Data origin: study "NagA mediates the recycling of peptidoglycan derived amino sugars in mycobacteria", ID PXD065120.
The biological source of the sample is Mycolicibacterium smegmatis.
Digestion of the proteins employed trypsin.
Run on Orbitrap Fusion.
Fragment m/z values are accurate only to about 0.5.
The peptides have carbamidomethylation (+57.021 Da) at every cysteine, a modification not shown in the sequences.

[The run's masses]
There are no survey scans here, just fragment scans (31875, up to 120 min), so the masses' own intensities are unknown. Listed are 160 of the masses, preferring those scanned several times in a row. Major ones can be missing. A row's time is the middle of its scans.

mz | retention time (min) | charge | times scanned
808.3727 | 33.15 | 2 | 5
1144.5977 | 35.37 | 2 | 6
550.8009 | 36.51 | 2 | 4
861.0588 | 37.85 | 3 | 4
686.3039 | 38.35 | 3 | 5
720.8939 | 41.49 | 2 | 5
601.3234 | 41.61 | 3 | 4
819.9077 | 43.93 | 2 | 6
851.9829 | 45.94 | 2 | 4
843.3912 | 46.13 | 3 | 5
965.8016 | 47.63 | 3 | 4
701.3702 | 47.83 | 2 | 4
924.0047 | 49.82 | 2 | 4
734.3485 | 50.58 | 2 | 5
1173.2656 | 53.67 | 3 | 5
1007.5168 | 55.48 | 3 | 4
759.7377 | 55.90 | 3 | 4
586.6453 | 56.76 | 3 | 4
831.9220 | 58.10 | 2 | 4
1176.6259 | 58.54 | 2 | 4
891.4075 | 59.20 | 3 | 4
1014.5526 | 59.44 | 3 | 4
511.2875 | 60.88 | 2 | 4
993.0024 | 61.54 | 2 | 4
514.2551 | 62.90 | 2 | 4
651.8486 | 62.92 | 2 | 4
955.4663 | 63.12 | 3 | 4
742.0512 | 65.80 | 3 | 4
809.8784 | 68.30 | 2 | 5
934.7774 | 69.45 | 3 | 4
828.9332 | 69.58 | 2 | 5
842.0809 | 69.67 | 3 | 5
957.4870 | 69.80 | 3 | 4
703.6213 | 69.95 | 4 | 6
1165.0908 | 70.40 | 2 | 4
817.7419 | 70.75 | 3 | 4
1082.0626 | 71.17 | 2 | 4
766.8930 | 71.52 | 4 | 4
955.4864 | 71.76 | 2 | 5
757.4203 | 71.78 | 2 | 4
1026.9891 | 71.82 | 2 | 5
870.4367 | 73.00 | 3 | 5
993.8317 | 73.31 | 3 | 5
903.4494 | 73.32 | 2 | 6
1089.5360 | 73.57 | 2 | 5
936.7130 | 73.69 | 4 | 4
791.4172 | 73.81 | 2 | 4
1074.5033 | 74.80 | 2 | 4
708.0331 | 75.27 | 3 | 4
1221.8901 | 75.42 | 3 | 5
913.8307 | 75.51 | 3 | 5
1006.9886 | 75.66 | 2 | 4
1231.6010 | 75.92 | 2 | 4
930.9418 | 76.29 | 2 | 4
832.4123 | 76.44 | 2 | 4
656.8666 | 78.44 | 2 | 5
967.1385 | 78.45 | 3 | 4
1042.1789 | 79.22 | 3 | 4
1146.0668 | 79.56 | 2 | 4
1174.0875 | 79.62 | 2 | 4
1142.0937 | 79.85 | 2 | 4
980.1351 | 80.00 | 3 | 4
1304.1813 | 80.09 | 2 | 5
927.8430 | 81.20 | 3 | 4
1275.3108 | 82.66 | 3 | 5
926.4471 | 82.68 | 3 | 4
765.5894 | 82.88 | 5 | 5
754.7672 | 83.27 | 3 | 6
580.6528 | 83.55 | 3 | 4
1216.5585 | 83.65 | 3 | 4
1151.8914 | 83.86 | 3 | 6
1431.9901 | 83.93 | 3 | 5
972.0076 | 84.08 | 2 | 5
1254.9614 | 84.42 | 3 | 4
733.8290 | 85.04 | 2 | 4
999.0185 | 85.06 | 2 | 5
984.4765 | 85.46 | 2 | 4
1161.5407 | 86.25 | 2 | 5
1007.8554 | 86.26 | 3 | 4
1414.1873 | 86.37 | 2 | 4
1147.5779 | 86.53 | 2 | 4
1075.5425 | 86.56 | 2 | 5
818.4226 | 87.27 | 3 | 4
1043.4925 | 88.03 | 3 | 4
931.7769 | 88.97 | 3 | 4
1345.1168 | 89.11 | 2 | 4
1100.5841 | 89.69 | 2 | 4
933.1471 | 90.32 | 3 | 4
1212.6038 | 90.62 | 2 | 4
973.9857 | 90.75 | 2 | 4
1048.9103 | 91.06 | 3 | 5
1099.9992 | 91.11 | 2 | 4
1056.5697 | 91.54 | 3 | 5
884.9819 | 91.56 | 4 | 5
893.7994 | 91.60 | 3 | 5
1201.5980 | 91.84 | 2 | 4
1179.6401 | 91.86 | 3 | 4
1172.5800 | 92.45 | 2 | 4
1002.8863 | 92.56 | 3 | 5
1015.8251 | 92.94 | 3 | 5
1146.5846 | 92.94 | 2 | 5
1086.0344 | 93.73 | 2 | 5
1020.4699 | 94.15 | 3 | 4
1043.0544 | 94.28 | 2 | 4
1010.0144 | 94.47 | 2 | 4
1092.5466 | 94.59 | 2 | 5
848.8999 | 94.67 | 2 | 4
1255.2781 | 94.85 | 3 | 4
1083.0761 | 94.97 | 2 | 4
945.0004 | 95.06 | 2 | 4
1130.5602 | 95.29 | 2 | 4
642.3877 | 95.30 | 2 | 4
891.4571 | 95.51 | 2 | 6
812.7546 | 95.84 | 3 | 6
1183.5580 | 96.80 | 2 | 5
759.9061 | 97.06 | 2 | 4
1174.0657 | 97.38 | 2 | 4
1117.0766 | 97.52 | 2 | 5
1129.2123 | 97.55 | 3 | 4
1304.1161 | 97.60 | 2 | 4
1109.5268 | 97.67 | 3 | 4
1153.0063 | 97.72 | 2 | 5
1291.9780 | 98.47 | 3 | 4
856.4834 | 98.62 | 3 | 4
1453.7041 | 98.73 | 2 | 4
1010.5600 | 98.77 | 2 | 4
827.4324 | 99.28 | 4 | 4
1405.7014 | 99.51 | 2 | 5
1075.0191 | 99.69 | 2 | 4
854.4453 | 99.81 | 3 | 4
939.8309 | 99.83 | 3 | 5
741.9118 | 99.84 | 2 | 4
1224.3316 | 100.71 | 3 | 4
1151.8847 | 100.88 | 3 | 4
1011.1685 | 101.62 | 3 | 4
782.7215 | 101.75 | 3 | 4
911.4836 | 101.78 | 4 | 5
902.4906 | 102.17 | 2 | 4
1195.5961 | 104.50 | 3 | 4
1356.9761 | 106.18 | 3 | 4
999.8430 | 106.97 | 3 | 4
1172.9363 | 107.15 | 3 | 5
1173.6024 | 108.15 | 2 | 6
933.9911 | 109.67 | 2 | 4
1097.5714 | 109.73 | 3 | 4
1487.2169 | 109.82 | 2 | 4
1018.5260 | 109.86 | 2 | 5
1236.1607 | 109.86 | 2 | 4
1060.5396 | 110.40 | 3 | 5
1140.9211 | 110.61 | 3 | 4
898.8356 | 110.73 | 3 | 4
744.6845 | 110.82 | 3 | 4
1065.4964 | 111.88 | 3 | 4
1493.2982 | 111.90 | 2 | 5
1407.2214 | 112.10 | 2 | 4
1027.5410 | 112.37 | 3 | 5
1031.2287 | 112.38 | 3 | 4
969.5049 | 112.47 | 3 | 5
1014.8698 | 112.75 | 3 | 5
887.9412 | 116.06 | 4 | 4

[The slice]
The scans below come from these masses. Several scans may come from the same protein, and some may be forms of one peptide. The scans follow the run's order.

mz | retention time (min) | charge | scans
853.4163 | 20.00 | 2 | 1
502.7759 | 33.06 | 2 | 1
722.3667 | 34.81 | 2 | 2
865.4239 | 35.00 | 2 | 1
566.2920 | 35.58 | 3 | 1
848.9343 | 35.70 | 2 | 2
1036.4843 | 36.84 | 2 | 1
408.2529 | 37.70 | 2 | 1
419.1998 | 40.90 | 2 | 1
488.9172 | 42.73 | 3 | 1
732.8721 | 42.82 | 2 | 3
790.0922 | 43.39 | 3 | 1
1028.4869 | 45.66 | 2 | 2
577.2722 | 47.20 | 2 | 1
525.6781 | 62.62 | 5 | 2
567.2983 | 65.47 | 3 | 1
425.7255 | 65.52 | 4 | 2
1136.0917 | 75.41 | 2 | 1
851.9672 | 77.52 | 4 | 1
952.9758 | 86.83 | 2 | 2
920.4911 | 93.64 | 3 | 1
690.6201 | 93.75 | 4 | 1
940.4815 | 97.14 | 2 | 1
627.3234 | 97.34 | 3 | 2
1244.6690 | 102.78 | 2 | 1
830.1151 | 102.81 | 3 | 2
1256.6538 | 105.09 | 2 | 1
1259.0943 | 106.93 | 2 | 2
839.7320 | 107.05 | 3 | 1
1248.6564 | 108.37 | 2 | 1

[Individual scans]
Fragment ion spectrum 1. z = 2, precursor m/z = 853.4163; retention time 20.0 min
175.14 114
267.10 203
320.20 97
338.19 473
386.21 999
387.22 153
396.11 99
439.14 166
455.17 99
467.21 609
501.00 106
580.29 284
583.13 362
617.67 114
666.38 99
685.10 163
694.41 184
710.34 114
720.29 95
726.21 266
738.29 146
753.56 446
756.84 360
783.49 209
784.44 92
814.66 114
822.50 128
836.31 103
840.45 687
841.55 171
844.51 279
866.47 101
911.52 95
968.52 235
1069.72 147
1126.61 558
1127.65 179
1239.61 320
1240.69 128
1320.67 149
Fragment matches: y1 = 175.14 | y4 = 386.21 | y8 = 783.49 | y9 = 840.45 | y10 = 968.52 | y11 = 1069.72 | y12 = 1126.61 | y13 = 1239.61 | y14(2+) = 685.10 | y15(2+) = 753.56 | b3 = 338.19 | b4 = 467.21 | b5 = 580.29 | b7 = 738.29 | b8 = 866.47 | b13 = 1320.67 | y9-18 = 822.50 | b3-18 = 320.20 | b7-18 = 720.29 | a4 = 439.14 | a7 = 710.34 | parent-18(2+) = 844.51 | y4 iso1 = 387.22 | y8 iso1 = 784.44 | y9 iso1 = 841.55 | y12 iso1 = 1127.65 | y13 iso1 = 1240.69
Suggested sequence: AEHELGTKGPGQDGPGR
How sure: 0.99
Could also be: -
Source protein: Ferredoxin-dependent glutamate synthase 1 (MSMEG_6459, A0R684)

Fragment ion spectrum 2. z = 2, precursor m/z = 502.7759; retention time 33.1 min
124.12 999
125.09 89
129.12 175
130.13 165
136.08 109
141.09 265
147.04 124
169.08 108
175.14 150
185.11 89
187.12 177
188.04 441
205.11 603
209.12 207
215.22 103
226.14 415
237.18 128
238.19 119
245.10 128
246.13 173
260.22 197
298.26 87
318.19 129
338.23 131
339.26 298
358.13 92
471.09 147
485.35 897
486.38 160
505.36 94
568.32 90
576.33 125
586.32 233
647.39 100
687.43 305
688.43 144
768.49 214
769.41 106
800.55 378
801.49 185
Fragment matches: y1 = 147.04 | y2 = 260.22 | y4 = 485.35 | y5 = 586.32 | y6 = 687.43 | y7 = 800.55 | b2 = 205.11 | b3 = 318.19 | y1-18 = 129.12 | b2-18 = 187.12 | y4 iso1 = 486.38 | y6 iso1 = 688.43 | y7 iso1 = 801.49
Suggested sequence: GM[+15.9949]LTTPQLK
How sure: 0.99
Could also be: -
Source protein: Ferredoxin-dependent glutamate synthase 1 (MSMEG_6459, A0R684)

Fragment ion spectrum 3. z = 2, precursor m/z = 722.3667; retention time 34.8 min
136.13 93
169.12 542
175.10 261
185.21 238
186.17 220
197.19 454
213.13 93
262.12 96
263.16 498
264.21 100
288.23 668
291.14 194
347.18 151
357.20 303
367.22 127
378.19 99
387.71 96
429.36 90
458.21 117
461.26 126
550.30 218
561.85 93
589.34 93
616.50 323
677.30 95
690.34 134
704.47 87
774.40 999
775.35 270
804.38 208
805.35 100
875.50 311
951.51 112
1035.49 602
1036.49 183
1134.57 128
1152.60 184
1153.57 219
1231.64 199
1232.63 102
Fragment matches: y1 = 175.10 | y3 = 347.18 | y7 = 677.30 | y8 = 774.40 | y8(2+) = 387.71 | y9 = 875.50 | y10 = 1035.49 | y11 = 1134.57 | y12 = 1231.64 | y12(2+) = 616.50 | b2 = 213.13 | y9-18(2+) = 429.36 | a2 = 185.21 | y8 iso1 = 775.35 | y10 iso1 = 1036.49 | y12 iso1 = 1232.63
Suggested sequence: IVPVCTPGASDTAR
How sure: 0.99
Could also be: -
Source protein: Ferredoxin-dependent glutamate synthase 1 (MSMEG_6459, A0R684)

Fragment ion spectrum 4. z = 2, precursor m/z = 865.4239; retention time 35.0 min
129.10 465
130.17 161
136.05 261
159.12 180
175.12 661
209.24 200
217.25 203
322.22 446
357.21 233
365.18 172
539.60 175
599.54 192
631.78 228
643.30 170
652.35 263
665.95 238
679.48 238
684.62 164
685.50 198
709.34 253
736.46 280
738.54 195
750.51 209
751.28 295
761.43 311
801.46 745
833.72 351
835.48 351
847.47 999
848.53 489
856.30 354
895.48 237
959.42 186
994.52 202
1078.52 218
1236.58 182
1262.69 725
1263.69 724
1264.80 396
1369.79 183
Fragment matches: y1 = 175.12 | y4 = 652.35 | y7 = 895.48 | y8 = 994.52 | y10 = 1236.58 | y12(2+) = 761.43 | b2 = 209.24 | b3 = 365.18 | b6 = 736.46 | b7 = 835.48 | b10 = 1078.52 | b12 = 1369.79 | b12(2+) = 685.50 | parent-18(2+) = 856.30 | imm. Y = 136.05 | imm. W = 159.12
Suggested sequence: AHRELEVGGEYQWR
How sure: 0.99
Could also be: -
Source protein: Ferredoxin-dependent glutamate synthase 1 (MSMEG_6459, A0R684)

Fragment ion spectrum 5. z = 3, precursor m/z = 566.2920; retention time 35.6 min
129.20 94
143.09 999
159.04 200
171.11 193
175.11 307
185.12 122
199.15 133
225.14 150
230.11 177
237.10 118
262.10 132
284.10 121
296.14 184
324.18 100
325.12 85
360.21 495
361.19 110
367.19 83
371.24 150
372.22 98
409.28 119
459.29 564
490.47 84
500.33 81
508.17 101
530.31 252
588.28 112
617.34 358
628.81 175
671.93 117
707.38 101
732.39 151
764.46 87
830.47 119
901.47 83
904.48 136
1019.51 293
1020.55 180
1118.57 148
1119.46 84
Fragment matches: y1 = 175.11 | y3 = 360.21 | y4 = 459.29 | y4(2+) = 230.11 | y5 = 530.31 | y6 = 617.34 | y7 = 732.39 | y9 = 904.48 | y10 = 1019.51 | y11 = 1118.57 | y13(2+) = 671.93 | y14(2+) = 707.38 | b2 = 171.11 | b3 = 284.10 | a2 = 143.09 | y3 iso1 = 361.19 | y10 iso1 = 1020.55 | y11 iso1 = 1119.46
Suggested sequence: GILASHVDATDSAVGQR
How sure: 0.99
Could also be: -
Source protein: Ferredoxin-dependent glutamate synthase 1 (MSMEG_6459, A0R684)

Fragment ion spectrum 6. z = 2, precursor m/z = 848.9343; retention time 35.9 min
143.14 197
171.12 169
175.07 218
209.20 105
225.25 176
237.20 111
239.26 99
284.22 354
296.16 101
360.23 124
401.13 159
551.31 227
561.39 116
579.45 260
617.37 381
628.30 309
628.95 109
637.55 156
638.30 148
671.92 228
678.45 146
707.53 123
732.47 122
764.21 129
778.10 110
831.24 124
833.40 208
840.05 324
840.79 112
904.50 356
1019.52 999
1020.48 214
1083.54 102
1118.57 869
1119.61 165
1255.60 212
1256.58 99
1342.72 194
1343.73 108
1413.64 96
Same neutral mass as scan 5, in a different charge state and at about the same time. The peaks in common include scan 5's y3, y6, y7, y9, y10, y11, y13(2+) and y14(2+).
Fragment matches: y1 = 175.07 | y3 = 360.23 | y6 = 617.37 | y7 = 732.47 | y8 = 833.40 | y9 = 904.50 | y10 = 1019.52 | y11 = 1118.57 | y12 = 1255.60 | y12(2+) = 628.30 | y13 = 1342.72 | y13(2+) = 671.92 | y14 = 1413.64 | y14(2+) = 707.53 | y15(2+) = 764.21 | b2 = 171.12 | b3 = 284.22 | b6 = 579.45 | b7 = 678.45 | b6-18 = 561.39 | a2 = 143.14 | parent-18(2+) = 840.05 | parent-17(2+) = 840.79 | y10 iso1 = 1020.48 | y11 iso1 = 1119.61 | y12 iso1 = 1256.58 | y13 iso1 = 1343.73
Suggested sequence: GILASHVDATDSAVGQR
How sure: 0.99
Could also be: -
Source protein: Ferredoxin-dependent glutamate synthase 1 (MSMEG_6459, A0R684)

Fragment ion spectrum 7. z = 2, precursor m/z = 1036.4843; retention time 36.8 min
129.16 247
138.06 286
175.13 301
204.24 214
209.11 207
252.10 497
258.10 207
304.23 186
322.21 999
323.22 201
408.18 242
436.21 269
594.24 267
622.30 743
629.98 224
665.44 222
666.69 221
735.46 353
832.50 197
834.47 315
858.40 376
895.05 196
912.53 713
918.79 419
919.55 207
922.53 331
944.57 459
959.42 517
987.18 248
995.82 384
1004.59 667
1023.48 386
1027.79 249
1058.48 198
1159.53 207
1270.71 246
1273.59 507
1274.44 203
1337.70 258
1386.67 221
Fragment matches: y1 = 175.13 | y7 = 922.53 | y8 = 1023.48 | y11 = 1337.70 | y16(2+) = 944.57 | b4 = 436.21 | b7 = 735.46 | b3-18 = 304.23 | b8-17 = 832.50 | a4 = 408.18 | a6 = 594.24 | y2 or b3 = 322.21 | y4 or b6 = 622.30 | parent-18(2+) = 1027.79
Suggested sequence: IAHNGEINTVTGNENWM[+15.9949]R
How sure: 0.85
Could also be: something else (prob. 0.15)
Source protein: Ferredoxin-dependent glutamate synthase 1 (MSMEG_6459, A0R684)

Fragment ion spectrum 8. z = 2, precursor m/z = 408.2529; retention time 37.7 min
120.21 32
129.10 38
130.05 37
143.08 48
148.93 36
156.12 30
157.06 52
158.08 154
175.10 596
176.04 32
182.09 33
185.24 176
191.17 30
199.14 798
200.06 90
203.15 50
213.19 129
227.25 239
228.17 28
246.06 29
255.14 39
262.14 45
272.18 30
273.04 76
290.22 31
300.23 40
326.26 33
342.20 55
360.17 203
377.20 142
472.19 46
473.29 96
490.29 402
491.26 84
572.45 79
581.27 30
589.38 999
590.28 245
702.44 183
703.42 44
Fragment matches: y1 = 175.10 | y2 = 290.22 | y3 = 377.20 | y4 = 490.29 | y5 = 589.38 | y6 = 702.44 | b2 = 227.25 | b3 = 326.26 | y1-18 = 157.06 | y1-17 = 158.08 | y2-18 = 272.18 | y3-17 = 360.17 | y4-18 = 472.19 | y4-17 = 473.29 | a2 = 199.14 | y4 iso1 = 491.26 | y5 iso1 = 590.28 | y6 iso1 = 703.42
Suggested sequence: IIVLSDR
How sure: 0.50
Could also be: ILVLSDR (prob. 0.50)
Source protein: Ferredoxin-dependent glutamate synthase 1 (MSMEG_6459, A0R684)

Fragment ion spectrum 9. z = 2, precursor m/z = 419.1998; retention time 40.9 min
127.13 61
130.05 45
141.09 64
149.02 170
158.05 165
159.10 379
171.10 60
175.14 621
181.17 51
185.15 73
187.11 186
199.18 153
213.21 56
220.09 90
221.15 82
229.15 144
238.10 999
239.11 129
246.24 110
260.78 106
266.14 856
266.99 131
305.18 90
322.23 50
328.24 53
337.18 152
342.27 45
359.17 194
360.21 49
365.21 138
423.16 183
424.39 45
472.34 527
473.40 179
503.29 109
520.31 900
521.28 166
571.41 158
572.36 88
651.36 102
Fragment matches: y1 = 175.14 | y2 = 322.23 | y3 = 423.16 | y4 = 520.31 | y4(2+) = 260.78 | y5 = 651.36 | b2 = 187.11 | y2-17 = 305.18 | y4-17 = 503.29 | a2 = 159.10 | y4 iso1 = 521.28
Suggested sequence: DAMPTFR
How sure: 0.99
Could also be: -
Source protein: Ferredoxin-dependent glutamate synthase 1 (MSMEG_6459, A0R684)

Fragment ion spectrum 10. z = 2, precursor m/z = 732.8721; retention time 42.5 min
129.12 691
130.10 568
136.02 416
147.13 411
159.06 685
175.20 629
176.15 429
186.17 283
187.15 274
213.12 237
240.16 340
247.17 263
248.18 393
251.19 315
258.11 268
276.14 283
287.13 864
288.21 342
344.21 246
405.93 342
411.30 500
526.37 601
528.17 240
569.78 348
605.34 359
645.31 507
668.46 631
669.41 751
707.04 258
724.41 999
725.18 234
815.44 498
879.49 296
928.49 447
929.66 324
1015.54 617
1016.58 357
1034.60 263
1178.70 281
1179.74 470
Fragment matches: y1 = 147.13 | y2 = 248.18 | y3 = 411.30 | y5 = 668.46 | y6 = 815.44 | y7 = 928.49 | y8 = 1015.54 | y9 = 1178.70 | b2 = 159.06 | b3 = 287.13 | y1-18 = 129.12 | imm. Y = 136.02 | y7 iso1 = 929.66 | y8 iso1 = 1016.58
Suggested sequence: TGQYSIFKEYTK
How sure: 0.99
Could also be: -
Source protein: Ferredoxin-dependent glutamate synthase 1 (MSMEG_6459, A0R684)

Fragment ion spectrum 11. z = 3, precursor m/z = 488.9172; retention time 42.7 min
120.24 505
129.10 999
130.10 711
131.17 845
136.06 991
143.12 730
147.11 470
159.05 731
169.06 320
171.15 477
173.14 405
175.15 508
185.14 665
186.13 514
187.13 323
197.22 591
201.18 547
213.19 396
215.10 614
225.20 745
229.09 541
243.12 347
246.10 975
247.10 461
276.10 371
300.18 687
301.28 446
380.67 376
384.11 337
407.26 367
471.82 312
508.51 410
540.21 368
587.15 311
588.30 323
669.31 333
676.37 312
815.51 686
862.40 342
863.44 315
The same neutral mass as scan 10, in a different charge state and at about the same time. Shared peaks include that scan's b2, y1 and y6.
Fragment matches: y1 = 147.11 | y4 = 540.21 | y6 = 815.51 | y8(2+) = 508.51 | b2 = 159.05 | y1-18 = 129.10 | a2 = 131.17 | imm. F = 120.24 | imm. Y = 136.06
Suggested sequence: TGQYSIFKEYTK
How sure: 0.90
Could also be: -
Source protein: Ferredoxin-dependent glutamate synthase 1 (MSMEG_6459, A0R684)

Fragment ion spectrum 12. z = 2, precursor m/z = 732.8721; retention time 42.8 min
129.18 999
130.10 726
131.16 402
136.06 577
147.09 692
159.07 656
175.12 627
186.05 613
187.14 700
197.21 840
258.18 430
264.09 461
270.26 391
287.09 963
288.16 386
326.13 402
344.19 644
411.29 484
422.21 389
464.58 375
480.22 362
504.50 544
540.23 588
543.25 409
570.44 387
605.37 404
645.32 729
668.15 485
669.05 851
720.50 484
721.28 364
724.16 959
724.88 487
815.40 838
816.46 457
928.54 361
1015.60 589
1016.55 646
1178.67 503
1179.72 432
Same precursor as scan 10 and at about the same time. Recurring here: scan 10's b2, b3, y1, y3, y6, y7, y8 and y9.
Fragment matches: y1 = 147.09 | y3 = 411.29 | y4 = 540.23 | y6 = 815.40 | y7 = 928.54 | y8 = 1015.60 | y9 = 1178.67 | b2 = 159.07 | b3 = 287.09 | y1-18 = 129.18 | a4 = 422.21 | parent-18(2+) = 724.16 | imm. Y = 136.06 | y6 iso1 = 816.46 | y9 iso1 = 1179.72
Suggested sequence: TGQYSIFKEYTK
How sure: 0.99
Could also be: -
Source protein: Ferredoxin-dependent glutamate synthase 1 (MSMEG_6459, A0R684)

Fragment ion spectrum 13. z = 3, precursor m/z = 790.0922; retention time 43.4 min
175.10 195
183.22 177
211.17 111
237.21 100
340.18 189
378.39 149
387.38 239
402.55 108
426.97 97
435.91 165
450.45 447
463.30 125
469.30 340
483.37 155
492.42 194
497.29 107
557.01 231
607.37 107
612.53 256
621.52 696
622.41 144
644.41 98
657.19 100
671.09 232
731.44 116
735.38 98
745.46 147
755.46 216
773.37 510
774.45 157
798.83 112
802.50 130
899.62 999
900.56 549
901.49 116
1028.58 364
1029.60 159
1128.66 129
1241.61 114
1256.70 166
Fragment matches: y1 = 175.10 | y5 = 644.41 | y6 = 731.44 | y7 = 802.50 | y8 = 899.62 | y8(2+) = 450.45 | y9 = 1028.58 | y11 = 1256.70 | y14(2+) = 798.83 | b7 = 773.37 | b7(2+) = 387.38 | b8(2+) = 435.91 | b9(2+) = 492.42 | b10(2+) = 557.01 | b11 = 1241.61 | b11(2+) = 621.52 | b12(2+) = 671.09 | b13(2+) = 735.38 | y4-18 = 497.29 | b7-18 = 755.46 | b11-18(2+) = 612.53 | a7 = 745.46 | b7 iso1 = 774.45 | y8 iso1 = 900.56 | y9 iso1 = 1029.60
Suggested sequence: EGHRPPVPIEEVEPASEIVKR
How sure: 0.99
Could also be: -
Source protein: Ferredoxin-dependent glutamate synthase 1 (MSMEG_6459, A0R684)

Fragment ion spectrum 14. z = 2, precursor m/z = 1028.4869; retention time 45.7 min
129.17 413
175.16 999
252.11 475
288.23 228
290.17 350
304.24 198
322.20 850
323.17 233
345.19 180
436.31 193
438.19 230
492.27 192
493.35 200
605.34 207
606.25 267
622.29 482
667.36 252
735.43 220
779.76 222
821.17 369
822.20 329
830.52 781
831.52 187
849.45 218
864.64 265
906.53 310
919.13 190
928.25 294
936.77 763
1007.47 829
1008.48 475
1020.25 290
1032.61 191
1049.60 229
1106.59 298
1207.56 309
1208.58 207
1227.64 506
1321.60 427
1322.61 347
Relative to scan 7, this peptide measures about 15.99 Da lighter. Shared peaks include that scan's b4 and y1. Moved by the same mass, divided by the ion's charge: scan 7's y7 to 906.53, y8 to 1007.47, y11 to 1321.60, y16(2+) to 936.77.
Fragment matches: y1 = 175.16 | y3 = 492.27 | y4 = 606.25 | y7 = 906.53 | y8 = 1007.47 | y9 = 1106.59 | y10 = 1207.56 | y11 = 1321.60 | y16(2+) = 936.77 | b3 = 322.20 | b4 = 436.31 | b5 = 493.35 | b6 = 622.29 | b10 = 1049.60 | y2-18 = 288.23 | b3-18 = 304.24 | b6-17 = 605.34 | b10-17 = 1032.61 | b7 or y5 = 735.43 | b8 or y6 = 849.45 | parent-17(2+) = 1020.25 | y8 iso1 = 1008.48 | y10 iso1 = 1208.58 | y11 iso1 = 1322.61
Suggested sequence: IAHNGEINTVTGNENWMR
How sure: 0.99
Could also be: -
Source protein: Ferredoxin-dependent glutamate synthase 1 (MSMEG_6459, A0R684)

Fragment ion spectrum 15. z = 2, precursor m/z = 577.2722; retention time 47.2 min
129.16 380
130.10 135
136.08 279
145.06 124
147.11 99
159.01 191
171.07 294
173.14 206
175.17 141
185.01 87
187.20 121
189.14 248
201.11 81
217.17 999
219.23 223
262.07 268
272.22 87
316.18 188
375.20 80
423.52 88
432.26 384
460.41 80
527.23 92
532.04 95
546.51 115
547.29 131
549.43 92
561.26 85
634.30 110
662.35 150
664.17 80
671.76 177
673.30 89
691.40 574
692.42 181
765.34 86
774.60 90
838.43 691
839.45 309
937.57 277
Fragment matches: y1 = 147.11 | y2 = 262.07 | y3 = 375.20 | y4 = 432.26 | y5 = 547.29 | y6 = 634.30 | y7 = 691.40 | y8 = 838.43 | y9 = 937.57 | b2 = 217.17 | b3 = 316.18 | y1-18 = 129.16 | y7-18 = 673.30 | a2 = 189.14 | y7 iso1 = 692.42 | y8 iso1 = 839.45
Suggested sequence: TDVFGSDGLDK
How sure: 0.99
Could also be: -
Source protein: Ferredoxin-dependent glutamate synthase 1 (MSMEG_6459, A0R684)

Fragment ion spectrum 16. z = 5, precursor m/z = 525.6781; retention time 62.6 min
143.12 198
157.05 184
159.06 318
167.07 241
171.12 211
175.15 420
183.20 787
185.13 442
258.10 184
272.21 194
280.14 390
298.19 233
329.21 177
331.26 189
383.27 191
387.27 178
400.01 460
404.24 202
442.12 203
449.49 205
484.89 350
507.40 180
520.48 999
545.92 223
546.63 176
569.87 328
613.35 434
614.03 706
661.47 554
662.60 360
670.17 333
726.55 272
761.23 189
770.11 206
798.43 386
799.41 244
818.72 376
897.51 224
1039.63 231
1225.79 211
Fragment matches: y1 = 175.15 | y3 = 387.27 | y5 = 661.47 | y6 = 798.43 | y6(2+) = 400.01 | y7 = 897.51 | y7(2+) = 449.49 | y9 = 1039.63 | y9(2+) = 520.48 | y10(2+) = 569.87 | y11(2+) = 613.35 | y12(2+) = 670.17 | y13(2+) = 726.55 | y14(2+) = 770.11 | y15(2+) = 818.72 | y4-17 = 507.40 | b4-18 = 442.12 | y5(2+) or b3 = 331.26 | y13(3+) or y8(2+) = 484.89 | b7-18 or y14-18(2+) = 761.23 | y11 or b23(2+) = 1225.79 | y6 iso1 = 799.41
Suggested sequence: ESNETM[+15.9949]APIPSLLSVAAVHHHLVR
How sure: 0.99
Could also be: -
Source protein: Ferredoxin-dependent glutamate synthase 1 (MSMEG_6459, A0R684)

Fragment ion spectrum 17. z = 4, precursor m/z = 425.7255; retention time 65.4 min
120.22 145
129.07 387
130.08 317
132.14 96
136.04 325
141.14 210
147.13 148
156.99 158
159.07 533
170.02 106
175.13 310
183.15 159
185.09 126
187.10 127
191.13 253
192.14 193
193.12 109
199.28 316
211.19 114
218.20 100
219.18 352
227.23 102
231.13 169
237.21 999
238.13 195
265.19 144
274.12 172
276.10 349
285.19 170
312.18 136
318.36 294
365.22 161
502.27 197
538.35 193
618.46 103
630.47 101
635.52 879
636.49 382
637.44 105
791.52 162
Fragment matches: y1 = 147.13 | y2 = 218.20 | y3 = 365.22 | y3(2+) = 183.15 | y4 = 502.27 | y5 = 630.47 | b2 = 227.23 | y1-18 = 129.07 | a2 = 199.28 | imm. F = 120.22 | imm. W = 159.07
Suggested sequence: ILADWDNELKHFAK
How sure: 0.90
Could also be: -
Source protein: Ferredoxin-dependent glutamate synthase 1 (MSMEG_6459, A0R684)

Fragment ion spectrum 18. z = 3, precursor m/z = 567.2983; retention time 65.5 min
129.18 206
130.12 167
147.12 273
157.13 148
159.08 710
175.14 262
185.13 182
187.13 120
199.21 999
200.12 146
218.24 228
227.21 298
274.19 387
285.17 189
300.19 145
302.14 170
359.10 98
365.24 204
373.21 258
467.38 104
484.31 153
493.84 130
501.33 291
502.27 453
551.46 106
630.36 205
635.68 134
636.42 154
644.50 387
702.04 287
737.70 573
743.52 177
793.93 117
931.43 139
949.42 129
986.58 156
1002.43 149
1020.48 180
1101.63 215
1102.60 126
Same neutral mass as scan 17, at another charge and at about the same time. The peaks in common include that scan's b2, y1, y2, y3, y4 and y5.
Fragment matches: y1 = 147.12 | y2 = 218.24 | y3 = 365.24 | y4 = 502.27 | y5 = 630.36 | y6 = 743.52 | y8 = 986.58 | y8(2+) = 493.84 | y9 = 1101.63 | y9(2+) = 551.46 | y10(2+) = 644.50 | y11(2+) = 702.04 | y12(2+) = 737.70 | y13(2+) = 793.93 | b2 = 227.21 | b5(2+) = 300.19 | y1-18 = 129.18 | y4-18 = 484.31 | a2 = 199.21 | imm. W = 159.08 | y9 iso1 = 1102.60
Suggested sequence: ILADWDNELKHFAK
How sure: 0.99
Could also be: -
Source protein: Ferredoxin-dependent glutamate synthase 1 (MSMEG_6459, A0R684)

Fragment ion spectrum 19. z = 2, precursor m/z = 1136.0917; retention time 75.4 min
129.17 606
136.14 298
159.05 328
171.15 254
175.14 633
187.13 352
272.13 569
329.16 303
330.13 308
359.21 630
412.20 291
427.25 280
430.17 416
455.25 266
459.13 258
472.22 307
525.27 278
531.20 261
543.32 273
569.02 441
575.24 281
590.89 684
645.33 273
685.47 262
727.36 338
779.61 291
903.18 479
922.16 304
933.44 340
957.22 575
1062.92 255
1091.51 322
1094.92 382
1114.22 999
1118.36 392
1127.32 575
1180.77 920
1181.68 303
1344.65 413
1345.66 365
Fragment matches: y1 = 175.14 | y2 = 272.13 | y11 = 1180.77 | y11(2+) = 590.89 | y14(2+) = 727.36 | y19(2+) = 957.22 | b2 = 159.05 | b4 = 359.21 | b5 = 430.17 | b6 = 543.32 | b12 = 1091.51 | b5-18 = 412.20 | b6-18 = 525.27 | parent-18(2+) = 1127.32 | y11 iso1 = 1181.68
Suggested sequence: TGAEALGSMGTDTPIAVLSARPR
How sure: 0.90
Could also be: -
Source protein: Ferredoxin-dependent glutamate synthase 1 (MSMEG_6459, A0R684)

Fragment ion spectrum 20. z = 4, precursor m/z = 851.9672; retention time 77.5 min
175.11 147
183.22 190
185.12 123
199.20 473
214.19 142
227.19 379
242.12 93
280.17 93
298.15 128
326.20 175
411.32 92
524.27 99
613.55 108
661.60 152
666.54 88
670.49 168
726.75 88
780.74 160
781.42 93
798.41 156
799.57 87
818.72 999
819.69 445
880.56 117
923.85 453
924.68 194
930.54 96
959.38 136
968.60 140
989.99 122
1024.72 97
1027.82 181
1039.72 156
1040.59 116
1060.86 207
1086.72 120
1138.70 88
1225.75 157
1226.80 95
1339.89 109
Relative to scan 16, this peptide measures about 780.49 Da heavier. Recurring here: scan 16's y1, y5, y6, y9, y13(2+) and y15(2+).
Fragment matches: y1 = 175.11 | y4 = 524.27 | y5 = 661.60 | y6 = 798.41 | y8 = 968.60 | y9 = 1039.72 | y10 = 1138.70 | y11 = 1225.75 | y13(2+) = 726.75 | y15(2+) = 818.72 | y17(2+) = 923.85 | y18(2+) = 959.38 | y19(2+) = 1024.72 | b2 = 227.19 | b3 = 326.20 | b14(2+) = 780.74 | y6-17 = 781.42 | y7-17 = 880.56 | a2 = 199.20 | a3 = 298.15 | a4 = 411.32 | y11(2+) or a6 = 613.55 | y6 iso1 = 799.57 | y9 iso1 = 1040.59 | y11 iso1 = 1226.80
Suggested sequence: IIVLSDRESNETMAPIPSLLSVAAVHHHLVR
How sure: 0.99
Could also be: -
Source protein: Ferredoxin-dependent glutamate synthase 1 (MSMEG_6459, A0R684)

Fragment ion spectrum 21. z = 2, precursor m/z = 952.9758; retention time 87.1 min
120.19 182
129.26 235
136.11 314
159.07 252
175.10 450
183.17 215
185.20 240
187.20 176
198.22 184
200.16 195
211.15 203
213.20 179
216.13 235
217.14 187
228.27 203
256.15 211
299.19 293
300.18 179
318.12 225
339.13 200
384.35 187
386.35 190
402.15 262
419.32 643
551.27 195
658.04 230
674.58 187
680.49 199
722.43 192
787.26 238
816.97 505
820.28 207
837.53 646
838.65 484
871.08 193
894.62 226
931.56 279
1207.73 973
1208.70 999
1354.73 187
Fragment matches: y1 = 175.10 | y3 = 419.32 | y7 = 837.53 | y10 = 1207.73 | y11 = 1354.73 | b5 = 551.27 | y3-17 = 402.15 | y6-18 = 722.43 | b3-18 = 318.12 | b6-18 = 680.49 | imm. W = 159.07
Suggested sequence: FSTNTFPSWPLAHPFR
How sure: 0.90
Could also be: -
Source protein: Ferredoxin-dependent glutamate synthase 1 (MSMEG_6459, A0R684)

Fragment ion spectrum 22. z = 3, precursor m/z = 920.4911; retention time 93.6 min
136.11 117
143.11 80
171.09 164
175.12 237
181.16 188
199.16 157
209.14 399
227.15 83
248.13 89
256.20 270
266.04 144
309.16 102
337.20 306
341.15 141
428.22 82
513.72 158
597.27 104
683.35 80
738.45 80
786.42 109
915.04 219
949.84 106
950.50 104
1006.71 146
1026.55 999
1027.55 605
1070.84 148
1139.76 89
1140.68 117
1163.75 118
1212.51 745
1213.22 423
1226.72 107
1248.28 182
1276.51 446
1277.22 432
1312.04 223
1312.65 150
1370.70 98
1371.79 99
Fragment matches: y1 = 175.12 | y17(2+) = 949.84 | y19(2+) = 1070.84 | y20(2+) = 1163.75 | y21(2+) = 1212.51 | y23(2+) = 1276.51 | y24(2+) = 1312.04 | b2 = 209.14 | b3 = 266.04 | b4 = 337.20 | y3-18 = 428.22 | b3-18 = 248.13 | b15-18(2+) = 786.42 | b23-18(2+) = 1226.72 | a2 = 181.16 | a4 or y5(2+) = 309.16
Suggested sequence: HAGAPWELGLAETQQTLLLNGLRDR
How sure: 0.90
Could also be: -
Source protein: Ferredoxin-dependent glutamate synthase 1 (MSMEG_6459, A0R684)

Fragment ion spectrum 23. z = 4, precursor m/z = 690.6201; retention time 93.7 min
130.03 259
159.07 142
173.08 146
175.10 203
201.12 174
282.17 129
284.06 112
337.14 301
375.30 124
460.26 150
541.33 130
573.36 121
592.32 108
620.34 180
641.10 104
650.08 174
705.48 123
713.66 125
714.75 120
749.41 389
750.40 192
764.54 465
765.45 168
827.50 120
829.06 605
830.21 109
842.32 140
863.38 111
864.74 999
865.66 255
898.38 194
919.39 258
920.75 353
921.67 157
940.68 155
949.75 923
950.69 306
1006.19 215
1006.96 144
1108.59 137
Same neutral mass as scan 22, at another charge and at about the same time. Shared peaks include scan 22's b4, y1 and y17(2+).
Fragment matches: y1 = 175.10 | y11(2+) = 650.08 | y13(2+) = 764.54 | y14(2+) = 829.06 | y15(2+) = 864.74 | y16(2+) = 920.75 | y17(2+) = 949.75 | y18(2+) = 1006.19 | b4 = 337.14 | b6 = 620.34 | b7 = 749.41 | b7(2+) = 375.30 | b9 = 919.39 | b9(2+) = 460.26 | y4-18 = 541.33 | y17-18(2+) = 940.68 | a6 = 592.32 | imm. W = 159.07 | b7 iso1 = 750.40
Suggested sequence: HAGAPWELGLAETQQTLLLNGLRDR
How sure: 0.99
Could also be: -
Source protein: Ferredoxin-dependent glutamate synthase 1 (MSMEG_6459, A0R684)

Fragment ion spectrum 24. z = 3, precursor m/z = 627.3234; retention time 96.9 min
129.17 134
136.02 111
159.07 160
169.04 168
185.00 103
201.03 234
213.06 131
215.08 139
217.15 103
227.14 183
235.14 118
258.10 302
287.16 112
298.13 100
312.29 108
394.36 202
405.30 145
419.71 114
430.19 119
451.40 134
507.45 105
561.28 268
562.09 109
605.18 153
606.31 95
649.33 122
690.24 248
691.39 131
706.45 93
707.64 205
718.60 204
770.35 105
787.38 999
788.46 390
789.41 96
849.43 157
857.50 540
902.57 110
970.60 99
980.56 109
Fragment matches: y4 = 561.28 | y5 = 690.24 | y6 = 787.38 | y6(2+) = 394.36 | b2 = 201.03 | b3 = 298.13 | b6 = 605.18 | b8 = 849.43 | b9 = 980.56 | y2-17 = 287.16 | y6-17 = 770.35 | imm. W = 159.07 | y4 iso1 = 562.09 | y5 iso1 = 691.39 | y6 iso1 = 788.46
Suggested sequence: SLPHAVLMMIPEAWER
How sure: 0.99
Could also be: -
Source protein: Ferredoxin-dependent glutamate synthase 1 (MSMEG_6459, A0R684)

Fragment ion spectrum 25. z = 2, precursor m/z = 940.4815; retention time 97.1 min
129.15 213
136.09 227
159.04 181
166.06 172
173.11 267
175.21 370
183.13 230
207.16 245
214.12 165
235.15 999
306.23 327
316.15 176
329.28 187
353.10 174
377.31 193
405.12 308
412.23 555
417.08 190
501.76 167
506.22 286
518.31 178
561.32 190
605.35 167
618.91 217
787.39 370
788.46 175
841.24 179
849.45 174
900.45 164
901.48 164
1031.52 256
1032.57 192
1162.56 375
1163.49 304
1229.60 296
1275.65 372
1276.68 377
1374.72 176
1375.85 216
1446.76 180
Same neutral mass as scan 24, in a different charge state and at about the same time. Shared peaks include that scan's b6, b8, y4 and y6.
Fragment matches: y1 = 175.21 | y4 = 561.32 | y6 = 787.39 | y7 = 900.45 | y8 = 1031.52 | y9 = 1162.56 | y10 = 1275.65 | y11 = 1374.72 | b5 = 506.22 | b6 = 605.35 | b8 = 849.45 | b2-18 = 183.13 | a2 = 173.11 | imm. W = 159.04 | y6 iso1 = 788.46 | y8 iso1 = 1032.57 | y9 iso1 = 1163.49 | y10 iso1 = 1276.68
Suggested sequence: SLPHAVLMMIPEAWER
How sure: 0.99
Could also be: -
Source protein: Ferredoxin-dependent glutamate synthase 1 (MSMEG_6459, A0R684)

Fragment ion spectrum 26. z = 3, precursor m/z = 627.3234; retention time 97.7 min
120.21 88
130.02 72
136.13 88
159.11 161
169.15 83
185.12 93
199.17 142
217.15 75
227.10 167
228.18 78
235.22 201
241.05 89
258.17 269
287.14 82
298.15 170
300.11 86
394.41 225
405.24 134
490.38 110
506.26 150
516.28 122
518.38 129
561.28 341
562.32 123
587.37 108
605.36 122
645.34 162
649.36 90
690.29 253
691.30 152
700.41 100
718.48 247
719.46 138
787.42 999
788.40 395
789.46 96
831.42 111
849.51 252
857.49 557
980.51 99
Same precursor as scan 24. Recurring here: scan 24's b3, b6, b8, b9, y4, y5, y6 and y6(2+).
Fragment matches: y3 = 490.38 | y4 = 561.28 | y5 = 690.29 | y6 = 787.42 | y6(2+) = 394.41 | y8(2+) = 516.28 | b3 = 298.15 | b5 = 506.26 | b6 = 605.36 | b7 = 718.48 | b8 = 849.51 | b9 = 980.51 | y2-17 = 287.14 | b7-18 = 700.41 | b8-18 or y14-18(2+) = 831.42 | imm. W = 159.11 | y4 iso1 = 562.32 | b7 iso1 = 719.46 | y6 iso1 = 788.40
Suggested sequence: SLPHAVLMMIPEAWER
How sure: 0.99
Could also be: -
Source protein: Ferredoxin-dependent glutamate synthase 1 (MSMEG_6459, A0R684)

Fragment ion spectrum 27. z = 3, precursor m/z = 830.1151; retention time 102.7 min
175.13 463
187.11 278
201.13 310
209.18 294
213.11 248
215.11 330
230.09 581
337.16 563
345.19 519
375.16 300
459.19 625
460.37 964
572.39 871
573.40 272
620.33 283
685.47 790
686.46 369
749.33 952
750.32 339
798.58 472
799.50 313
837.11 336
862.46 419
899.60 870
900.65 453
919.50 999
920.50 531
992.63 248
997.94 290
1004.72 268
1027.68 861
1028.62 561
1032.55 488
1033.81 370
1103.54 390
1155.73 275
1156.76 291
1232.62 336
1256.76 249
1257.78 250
Relative to scan 23, the neutral mass is about 271.13 Da lighter. Recurring here: that scan's b4, b6, b7, b7(2+), b9, b9(2+) and y1.
Fragment matches: y1 = 175.13 | y3 = 345.19 | y4 = 459.19 | y5 = 572.39 | y6 = 685.47 | y7 = 798.58 | y8 = 899.60 | y9 = 1027.68 | y10 = 1155.73 | y11 = 1256.76 | b2 = 209.18 | b4 = 337.16 | b6 = 620.33 | b7 = 749.33 | b7(2+) = 375.16 | b8 = 862.46 | b9 = 919.50 | b9(2+) = 460.37 | b10 = 1032.55 | b11 = 1103.54 | b12 = 1232.62 | b16-18(2+) = 837.11 | y5 iso1 = 573.40 | y6 iso1 = 686.46 | b7 iso1 = 750.32 | y7 iso1 = 799.50 | y8 iso1 = 900.65 | b9 iso1 = 920.50 | y9 iso1 = 1028.62
Suggested sequence: HAGAPWELGLAETQQTLLLNGLR
How sure: 0.99
Could also be: -
Source protein: Ferredoxin-dependent glutamate synthase 1 (MSMEG_6459, A0R684)

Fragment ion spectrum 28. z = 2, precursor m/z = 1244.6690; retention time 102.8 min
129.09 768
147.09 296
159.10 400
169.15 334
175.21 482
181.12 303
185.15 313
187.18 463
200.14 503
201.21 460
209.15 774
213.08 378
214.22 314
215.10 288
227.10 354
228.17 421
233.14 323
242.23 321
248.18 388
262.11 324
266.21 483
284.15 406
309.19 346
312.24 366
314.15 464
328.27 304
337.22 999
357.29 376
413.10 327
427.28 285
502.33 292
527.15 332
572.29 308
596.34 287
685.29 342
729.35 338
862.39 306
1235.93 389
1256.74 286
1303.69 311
The same neutral mass as scan 27, at another charge and at about the same time. Shared peaks include scan 27's b2, b4, b8, y1, y5 and y11.
Fragment matches: y1 = 175.21 | y5 = 572.29 | y11 = 1256.74 | b2 = 209.15 | b3 = 266.21 | b4 = 337.22 | b8 = 862.39 | b3-18 = 248.18 | a2 = 181.12 | a4 = 309.19 | parent-18(2+) = 1235.93 | imm. W = 159.10
Suggested sequence: HAGAPWELGLAETQQTLLLNGLR
How sure: 0.90
Could also be: -
Source protein: Ferredoxin-dependent glutamate synthase 1 (MSMEG_6459, A0R684)

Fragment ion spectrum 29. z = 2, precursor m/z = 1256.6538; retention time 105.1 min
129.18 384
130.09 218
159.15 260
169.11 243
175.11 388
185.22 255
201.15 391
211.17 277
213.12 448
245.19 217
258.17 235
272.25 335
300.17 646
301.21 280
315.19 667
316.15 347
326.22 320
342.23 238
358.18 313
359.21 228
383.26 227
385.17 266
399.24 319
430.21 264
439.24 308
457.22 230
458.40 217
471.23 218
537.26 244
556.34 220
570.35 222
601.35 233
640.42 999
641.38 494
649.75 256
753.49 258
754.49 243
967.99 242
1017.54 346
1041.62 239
Fragment matches: y3 = 315.19 | y4 = 430.21 | y6 = 640.42 | y7 = 753.49 | b2 = 300.17 | b3 = 399.24 | y1-18 = 129.18 | y2-17 = 201.15 | a2 = 272.25 | imm. W = 159.15 | y6 iso1 = 641.38
Suggested sequence: IWVTDDGLVVM[+15.9949]ASEAGVLPLDPAK
How sure: 0.90
Could also be: -
Source protein: Ferredoxin-dependent glutamate synthase 1 (MSMEG_6459, A0R684)

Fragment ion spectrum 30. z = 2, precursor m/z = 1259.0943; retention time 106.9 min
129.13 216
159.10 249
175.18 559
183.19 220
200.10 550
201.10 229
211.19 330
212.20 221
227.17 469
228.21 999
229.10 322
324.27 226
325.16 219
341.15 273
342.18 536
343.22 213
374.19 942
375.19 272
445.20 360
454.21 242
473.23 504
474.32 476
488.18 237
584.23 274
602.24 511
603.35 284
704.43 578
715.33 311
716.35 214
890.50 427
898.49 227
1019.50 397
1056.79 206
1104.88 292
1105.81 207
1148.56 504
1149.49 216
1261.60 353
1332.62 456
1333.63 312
Fragment matches: y1 = 175.18 | y3 = 474.32 | y4 = 603.35 | y5 = 704.43 | y7 = 890.50 | y8 = 1019.50 | y9 = 1148.56 | y10 = 1261.60 | y11 = 1332.62 | b2 = 228.21 | b3 = 342.18 | b6 = 715.33 | b2-17 = 211.19 | b3-18 = 324.27 | a2 = 200.10 | imm. W = 159.10 | y9 iso1 = 1149.49 | y11 iso1 = 1333.63
Suggested sequence: NLNPEM[+15.9949]VEIEALEEADTEWLR
How sure: 0.99
Could also be: -
Source protein: Ferredoxin-dependent glutamate synthase 1 (MSMEG_6459, A0R684)

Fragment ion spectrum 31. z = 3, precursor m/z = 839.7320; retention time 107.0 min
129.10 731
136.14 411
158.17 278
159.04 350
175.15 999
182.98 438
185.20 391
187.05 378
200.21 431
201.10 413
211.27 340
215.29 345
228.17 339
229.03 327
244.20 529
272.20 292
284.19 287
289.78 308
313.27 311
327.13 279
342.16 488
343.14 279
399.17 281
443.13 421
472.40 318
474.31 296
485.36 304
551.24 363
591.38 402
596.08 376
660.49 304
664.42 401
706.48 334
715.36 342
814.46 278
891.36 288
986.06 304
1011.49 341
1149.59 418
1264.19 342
The same neutral mass as scan 30, in a different charge state and at about the same time. Shared peaks include scan 30's b2, b3, b6, y1 and y3.
Fragment matches: y1 = 175.15 | y3 = 474.31 | b2 = 228.17 | b3 = 342.16 | b6 = 715.36 | y1-17 = 158.17 | a2 = 200.21 | b7 or b14(2+) = 814.46 | imm. W = 159.04
Suggested sequence: NLNPEM[+15.9949]VEIEALEEADTEWLR
How sure: 0.90
Could also be: -
Source protein: Ferredoxin-dependent glutamate synthase 1 (MSMEG_6459, A0R684)

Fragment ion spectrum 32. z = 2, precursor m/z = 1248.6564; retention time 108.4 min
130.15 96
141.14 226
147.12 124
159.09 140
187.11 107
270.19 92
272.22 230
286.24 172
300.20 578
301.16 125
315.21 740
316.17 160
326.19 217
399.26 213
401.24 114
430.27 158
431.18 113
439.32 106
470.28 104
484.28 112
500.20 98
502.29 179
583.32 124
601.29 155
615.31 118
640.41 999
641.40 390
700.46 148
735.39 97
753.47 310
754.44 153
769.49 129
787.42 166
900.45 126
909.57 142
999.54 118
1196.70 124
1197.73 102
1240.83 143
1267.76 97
Against scan 29, the neutral mass is about 15.99 Da lighter. Shared peaks include scan 29's b2, b3, y3, y4, y6 and y7.
Fragment matches: y1 = 147.12 | y3 = 315.21 | y4 = 430.27 | y6 = 640.41 | y7 = 753.47 | y9 = 909.57 | y12 = 1196.70 | y13 = 1267.76 | b2 = 300.20 | b3 = 399.26 | b4 = 500.20 | b5 = 615.31 | b7 = 787.42 | b8 = 900.45 | b9 = 999.54 | y1-17 = 130.15 | y7-18 = 735.39 | b7-18 = 769.49 | a2 = 272.22 | imm. W = 159.09 | y6 iso1 = 641.40 | y7 iso1 = 754.44 | y12 iso1 = 1197.73
Suggested sequence: IWVTDDGLVVMASEAGVLPLDPAK
How sure: 0.99
Could also be: -
Source protein: Ferredoxin-dependent glutamate synthase 1 (MSMEG_6459, A0R684)

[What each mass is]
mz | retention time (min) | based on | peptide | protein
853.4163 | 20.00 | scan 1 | AEHELGTKGPGQDGPGR | Ferredoxin-dependent glutamate synthase 1 (A0R684)
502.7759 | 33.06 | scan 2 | GM[+15.9949]LTTPQLK | Ferredoxin-dependent glutamate synthase 1 (A0R684)
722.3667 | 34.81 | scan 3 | IVPVCTPGASDTAR | Ferredoxin-dependent glutamate synthase 1 (A0R684)
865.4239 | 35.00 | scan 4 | AHRELEVGGEYQWR | Ferredoxin-dependent glutamate synthase 1 (A0R684)
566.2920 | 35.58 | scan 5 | GILASHVDATDSAVGQR | Ferredoxin-dependent glutamate synthase 1 (A0R684)
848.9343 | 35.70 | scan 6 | GILASHVDATDSAVGQR | Ferredoxin-dependent glutamate synthase 1 (A0R684)
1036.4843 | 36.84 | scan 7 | IAHNGEINTVTGNENWM[+15.9949]R | Ferredoxin-dependent glutamate synthase 1 (A0R684)
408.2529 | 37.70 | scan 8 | IIVLSDR (I or L uncertain) | Ferredoxin-dependent glutamate synthase 1 (A0R684)
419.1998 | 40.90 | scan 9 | DAMPTFR | Ferredoxin-dependent glutamate synthase 1 (A0R684)
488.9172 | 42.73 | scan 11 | TGQYSIFKEYTK | Ferredoxin-dependent glutamate synthase 1 (A0R684)
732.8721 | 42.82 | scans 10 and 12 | TGQYSIFKEYTK | Ferredoxin-dependent glutamate synthase 1 (A0R684)
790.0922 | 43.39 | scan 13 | EGHRPPVPIEEVEPASEIVKR | Ferredoxin-dependent glutamate synthase 1 (A0R684)
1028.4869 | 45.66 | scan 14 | IAHNGEINTVTGNENWMR | Ferredoxin-dependent glutamate synthase 1 (A0R684)
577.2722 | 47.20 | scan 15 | TDVFGSDGLDK | Ferredoxin-dependent glutamate synthase 1 (A0R684)
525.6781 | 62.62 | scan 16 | ESNETM[+15.9949]APIPSLLSVAAVHHHLVR | Ferredoxin-dependent glutamate synthase 1 (A0R684)
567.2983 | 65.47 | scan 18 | ILADWDNELKHFAK | Ferredoxin-dependent glutamate synthase 1 (A0R684)
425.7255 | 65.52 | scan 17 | ILADWDNELKHFAK | Ferredoxin-dependent glutamate synthase 1 (A0R684)
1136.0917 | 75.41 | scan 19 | TGAEALGSMGTDTPIAVLSARPR | Ferredoxin-dependent glutamate synthase 1 (A0R684)
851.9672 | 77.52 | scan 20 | IIVLSDRESNETMAPIPSLLSVAAVHHHLVR | Ferredoxin-dependent glutamate synthase 1 (A0R684)
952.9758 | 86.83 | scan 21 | FSTNTFPSWPLAHPFR | Ferredoxin-dependent glutamate synthase 1 (A0R684)
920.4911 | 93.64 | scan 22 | HAGAPWELGLAETQQTLLLNGLRDR | Ferredoxin-dependent glutamate synthase 1 (A0R684)
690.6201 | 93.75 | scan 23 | HAGAPWELGLAETQQTLLLNGLRDR | Ferredoxin-dependent glutamate synthase 1 (A0R684)
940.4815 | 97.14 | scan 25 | SLPHAVLMMIPEAWER | Ferredoxin-dependent glutamate synthase 1 (A0R684)
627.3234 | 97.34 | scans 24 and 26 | SLPHAVLMMIPEAWER | Ferredoxin-dependent glutamate synthase 1 (A0R684)
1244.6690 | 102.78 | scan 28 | HAGAPWELGLAETQQTLLLNGLR | Ferredoxin-dependent glutamate synthase 1 (A0R684)
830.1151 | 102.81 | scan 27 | HAGAPWELGLAETQQTLLLNGLR | Ferredoxin-dependent glutamate synthase 1 (A0R684)
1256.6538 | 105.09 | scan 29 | IWVTDDGLVVM[+15.9949]ASEAGVLPLDPAK | Ferredoxin-dependent glutamate synthase 1 (A0R684)
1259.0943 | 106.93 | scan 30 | NLNPEM[+15.9949]VEIEALEEADTEWLR | Ferredoxin-dependent glutamate synthase 1 (A0R684)
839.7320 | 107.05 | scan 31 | NLNPEM[+15.9949]VEIEALEEADTEWLR | Ferredoxin-dependent glutamate synthase 1 (A0R684)
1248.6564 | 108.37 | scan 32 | IWVTDDGLVVMASEAGVLPLDPAK | Ferredoxin-dependent glutamate synthase 1 (A0R684)

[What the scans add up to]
- Scans 1, 2, 3, 4, 5, 6, 7, 8, 9, 10, 11, 12, 13, 14, 15, 16, 17, 18, 19, 20, 21, 22, 23, 24, 25, 26, 27, 28, 29, 30, 31 and 32: 21 peptides of Ferredoxin-dependent glutamate synthase 1 (MSMEG_6459, A0R684). These scans cover residues 150-156, 179-195, 212-220, 242-257, 259-276, 284-308, 322-337, 387-410, 499-521, 641-671, 812-825, 847-858, 878-898, 1086-1110 and 1455-1506 of its 1542 residues.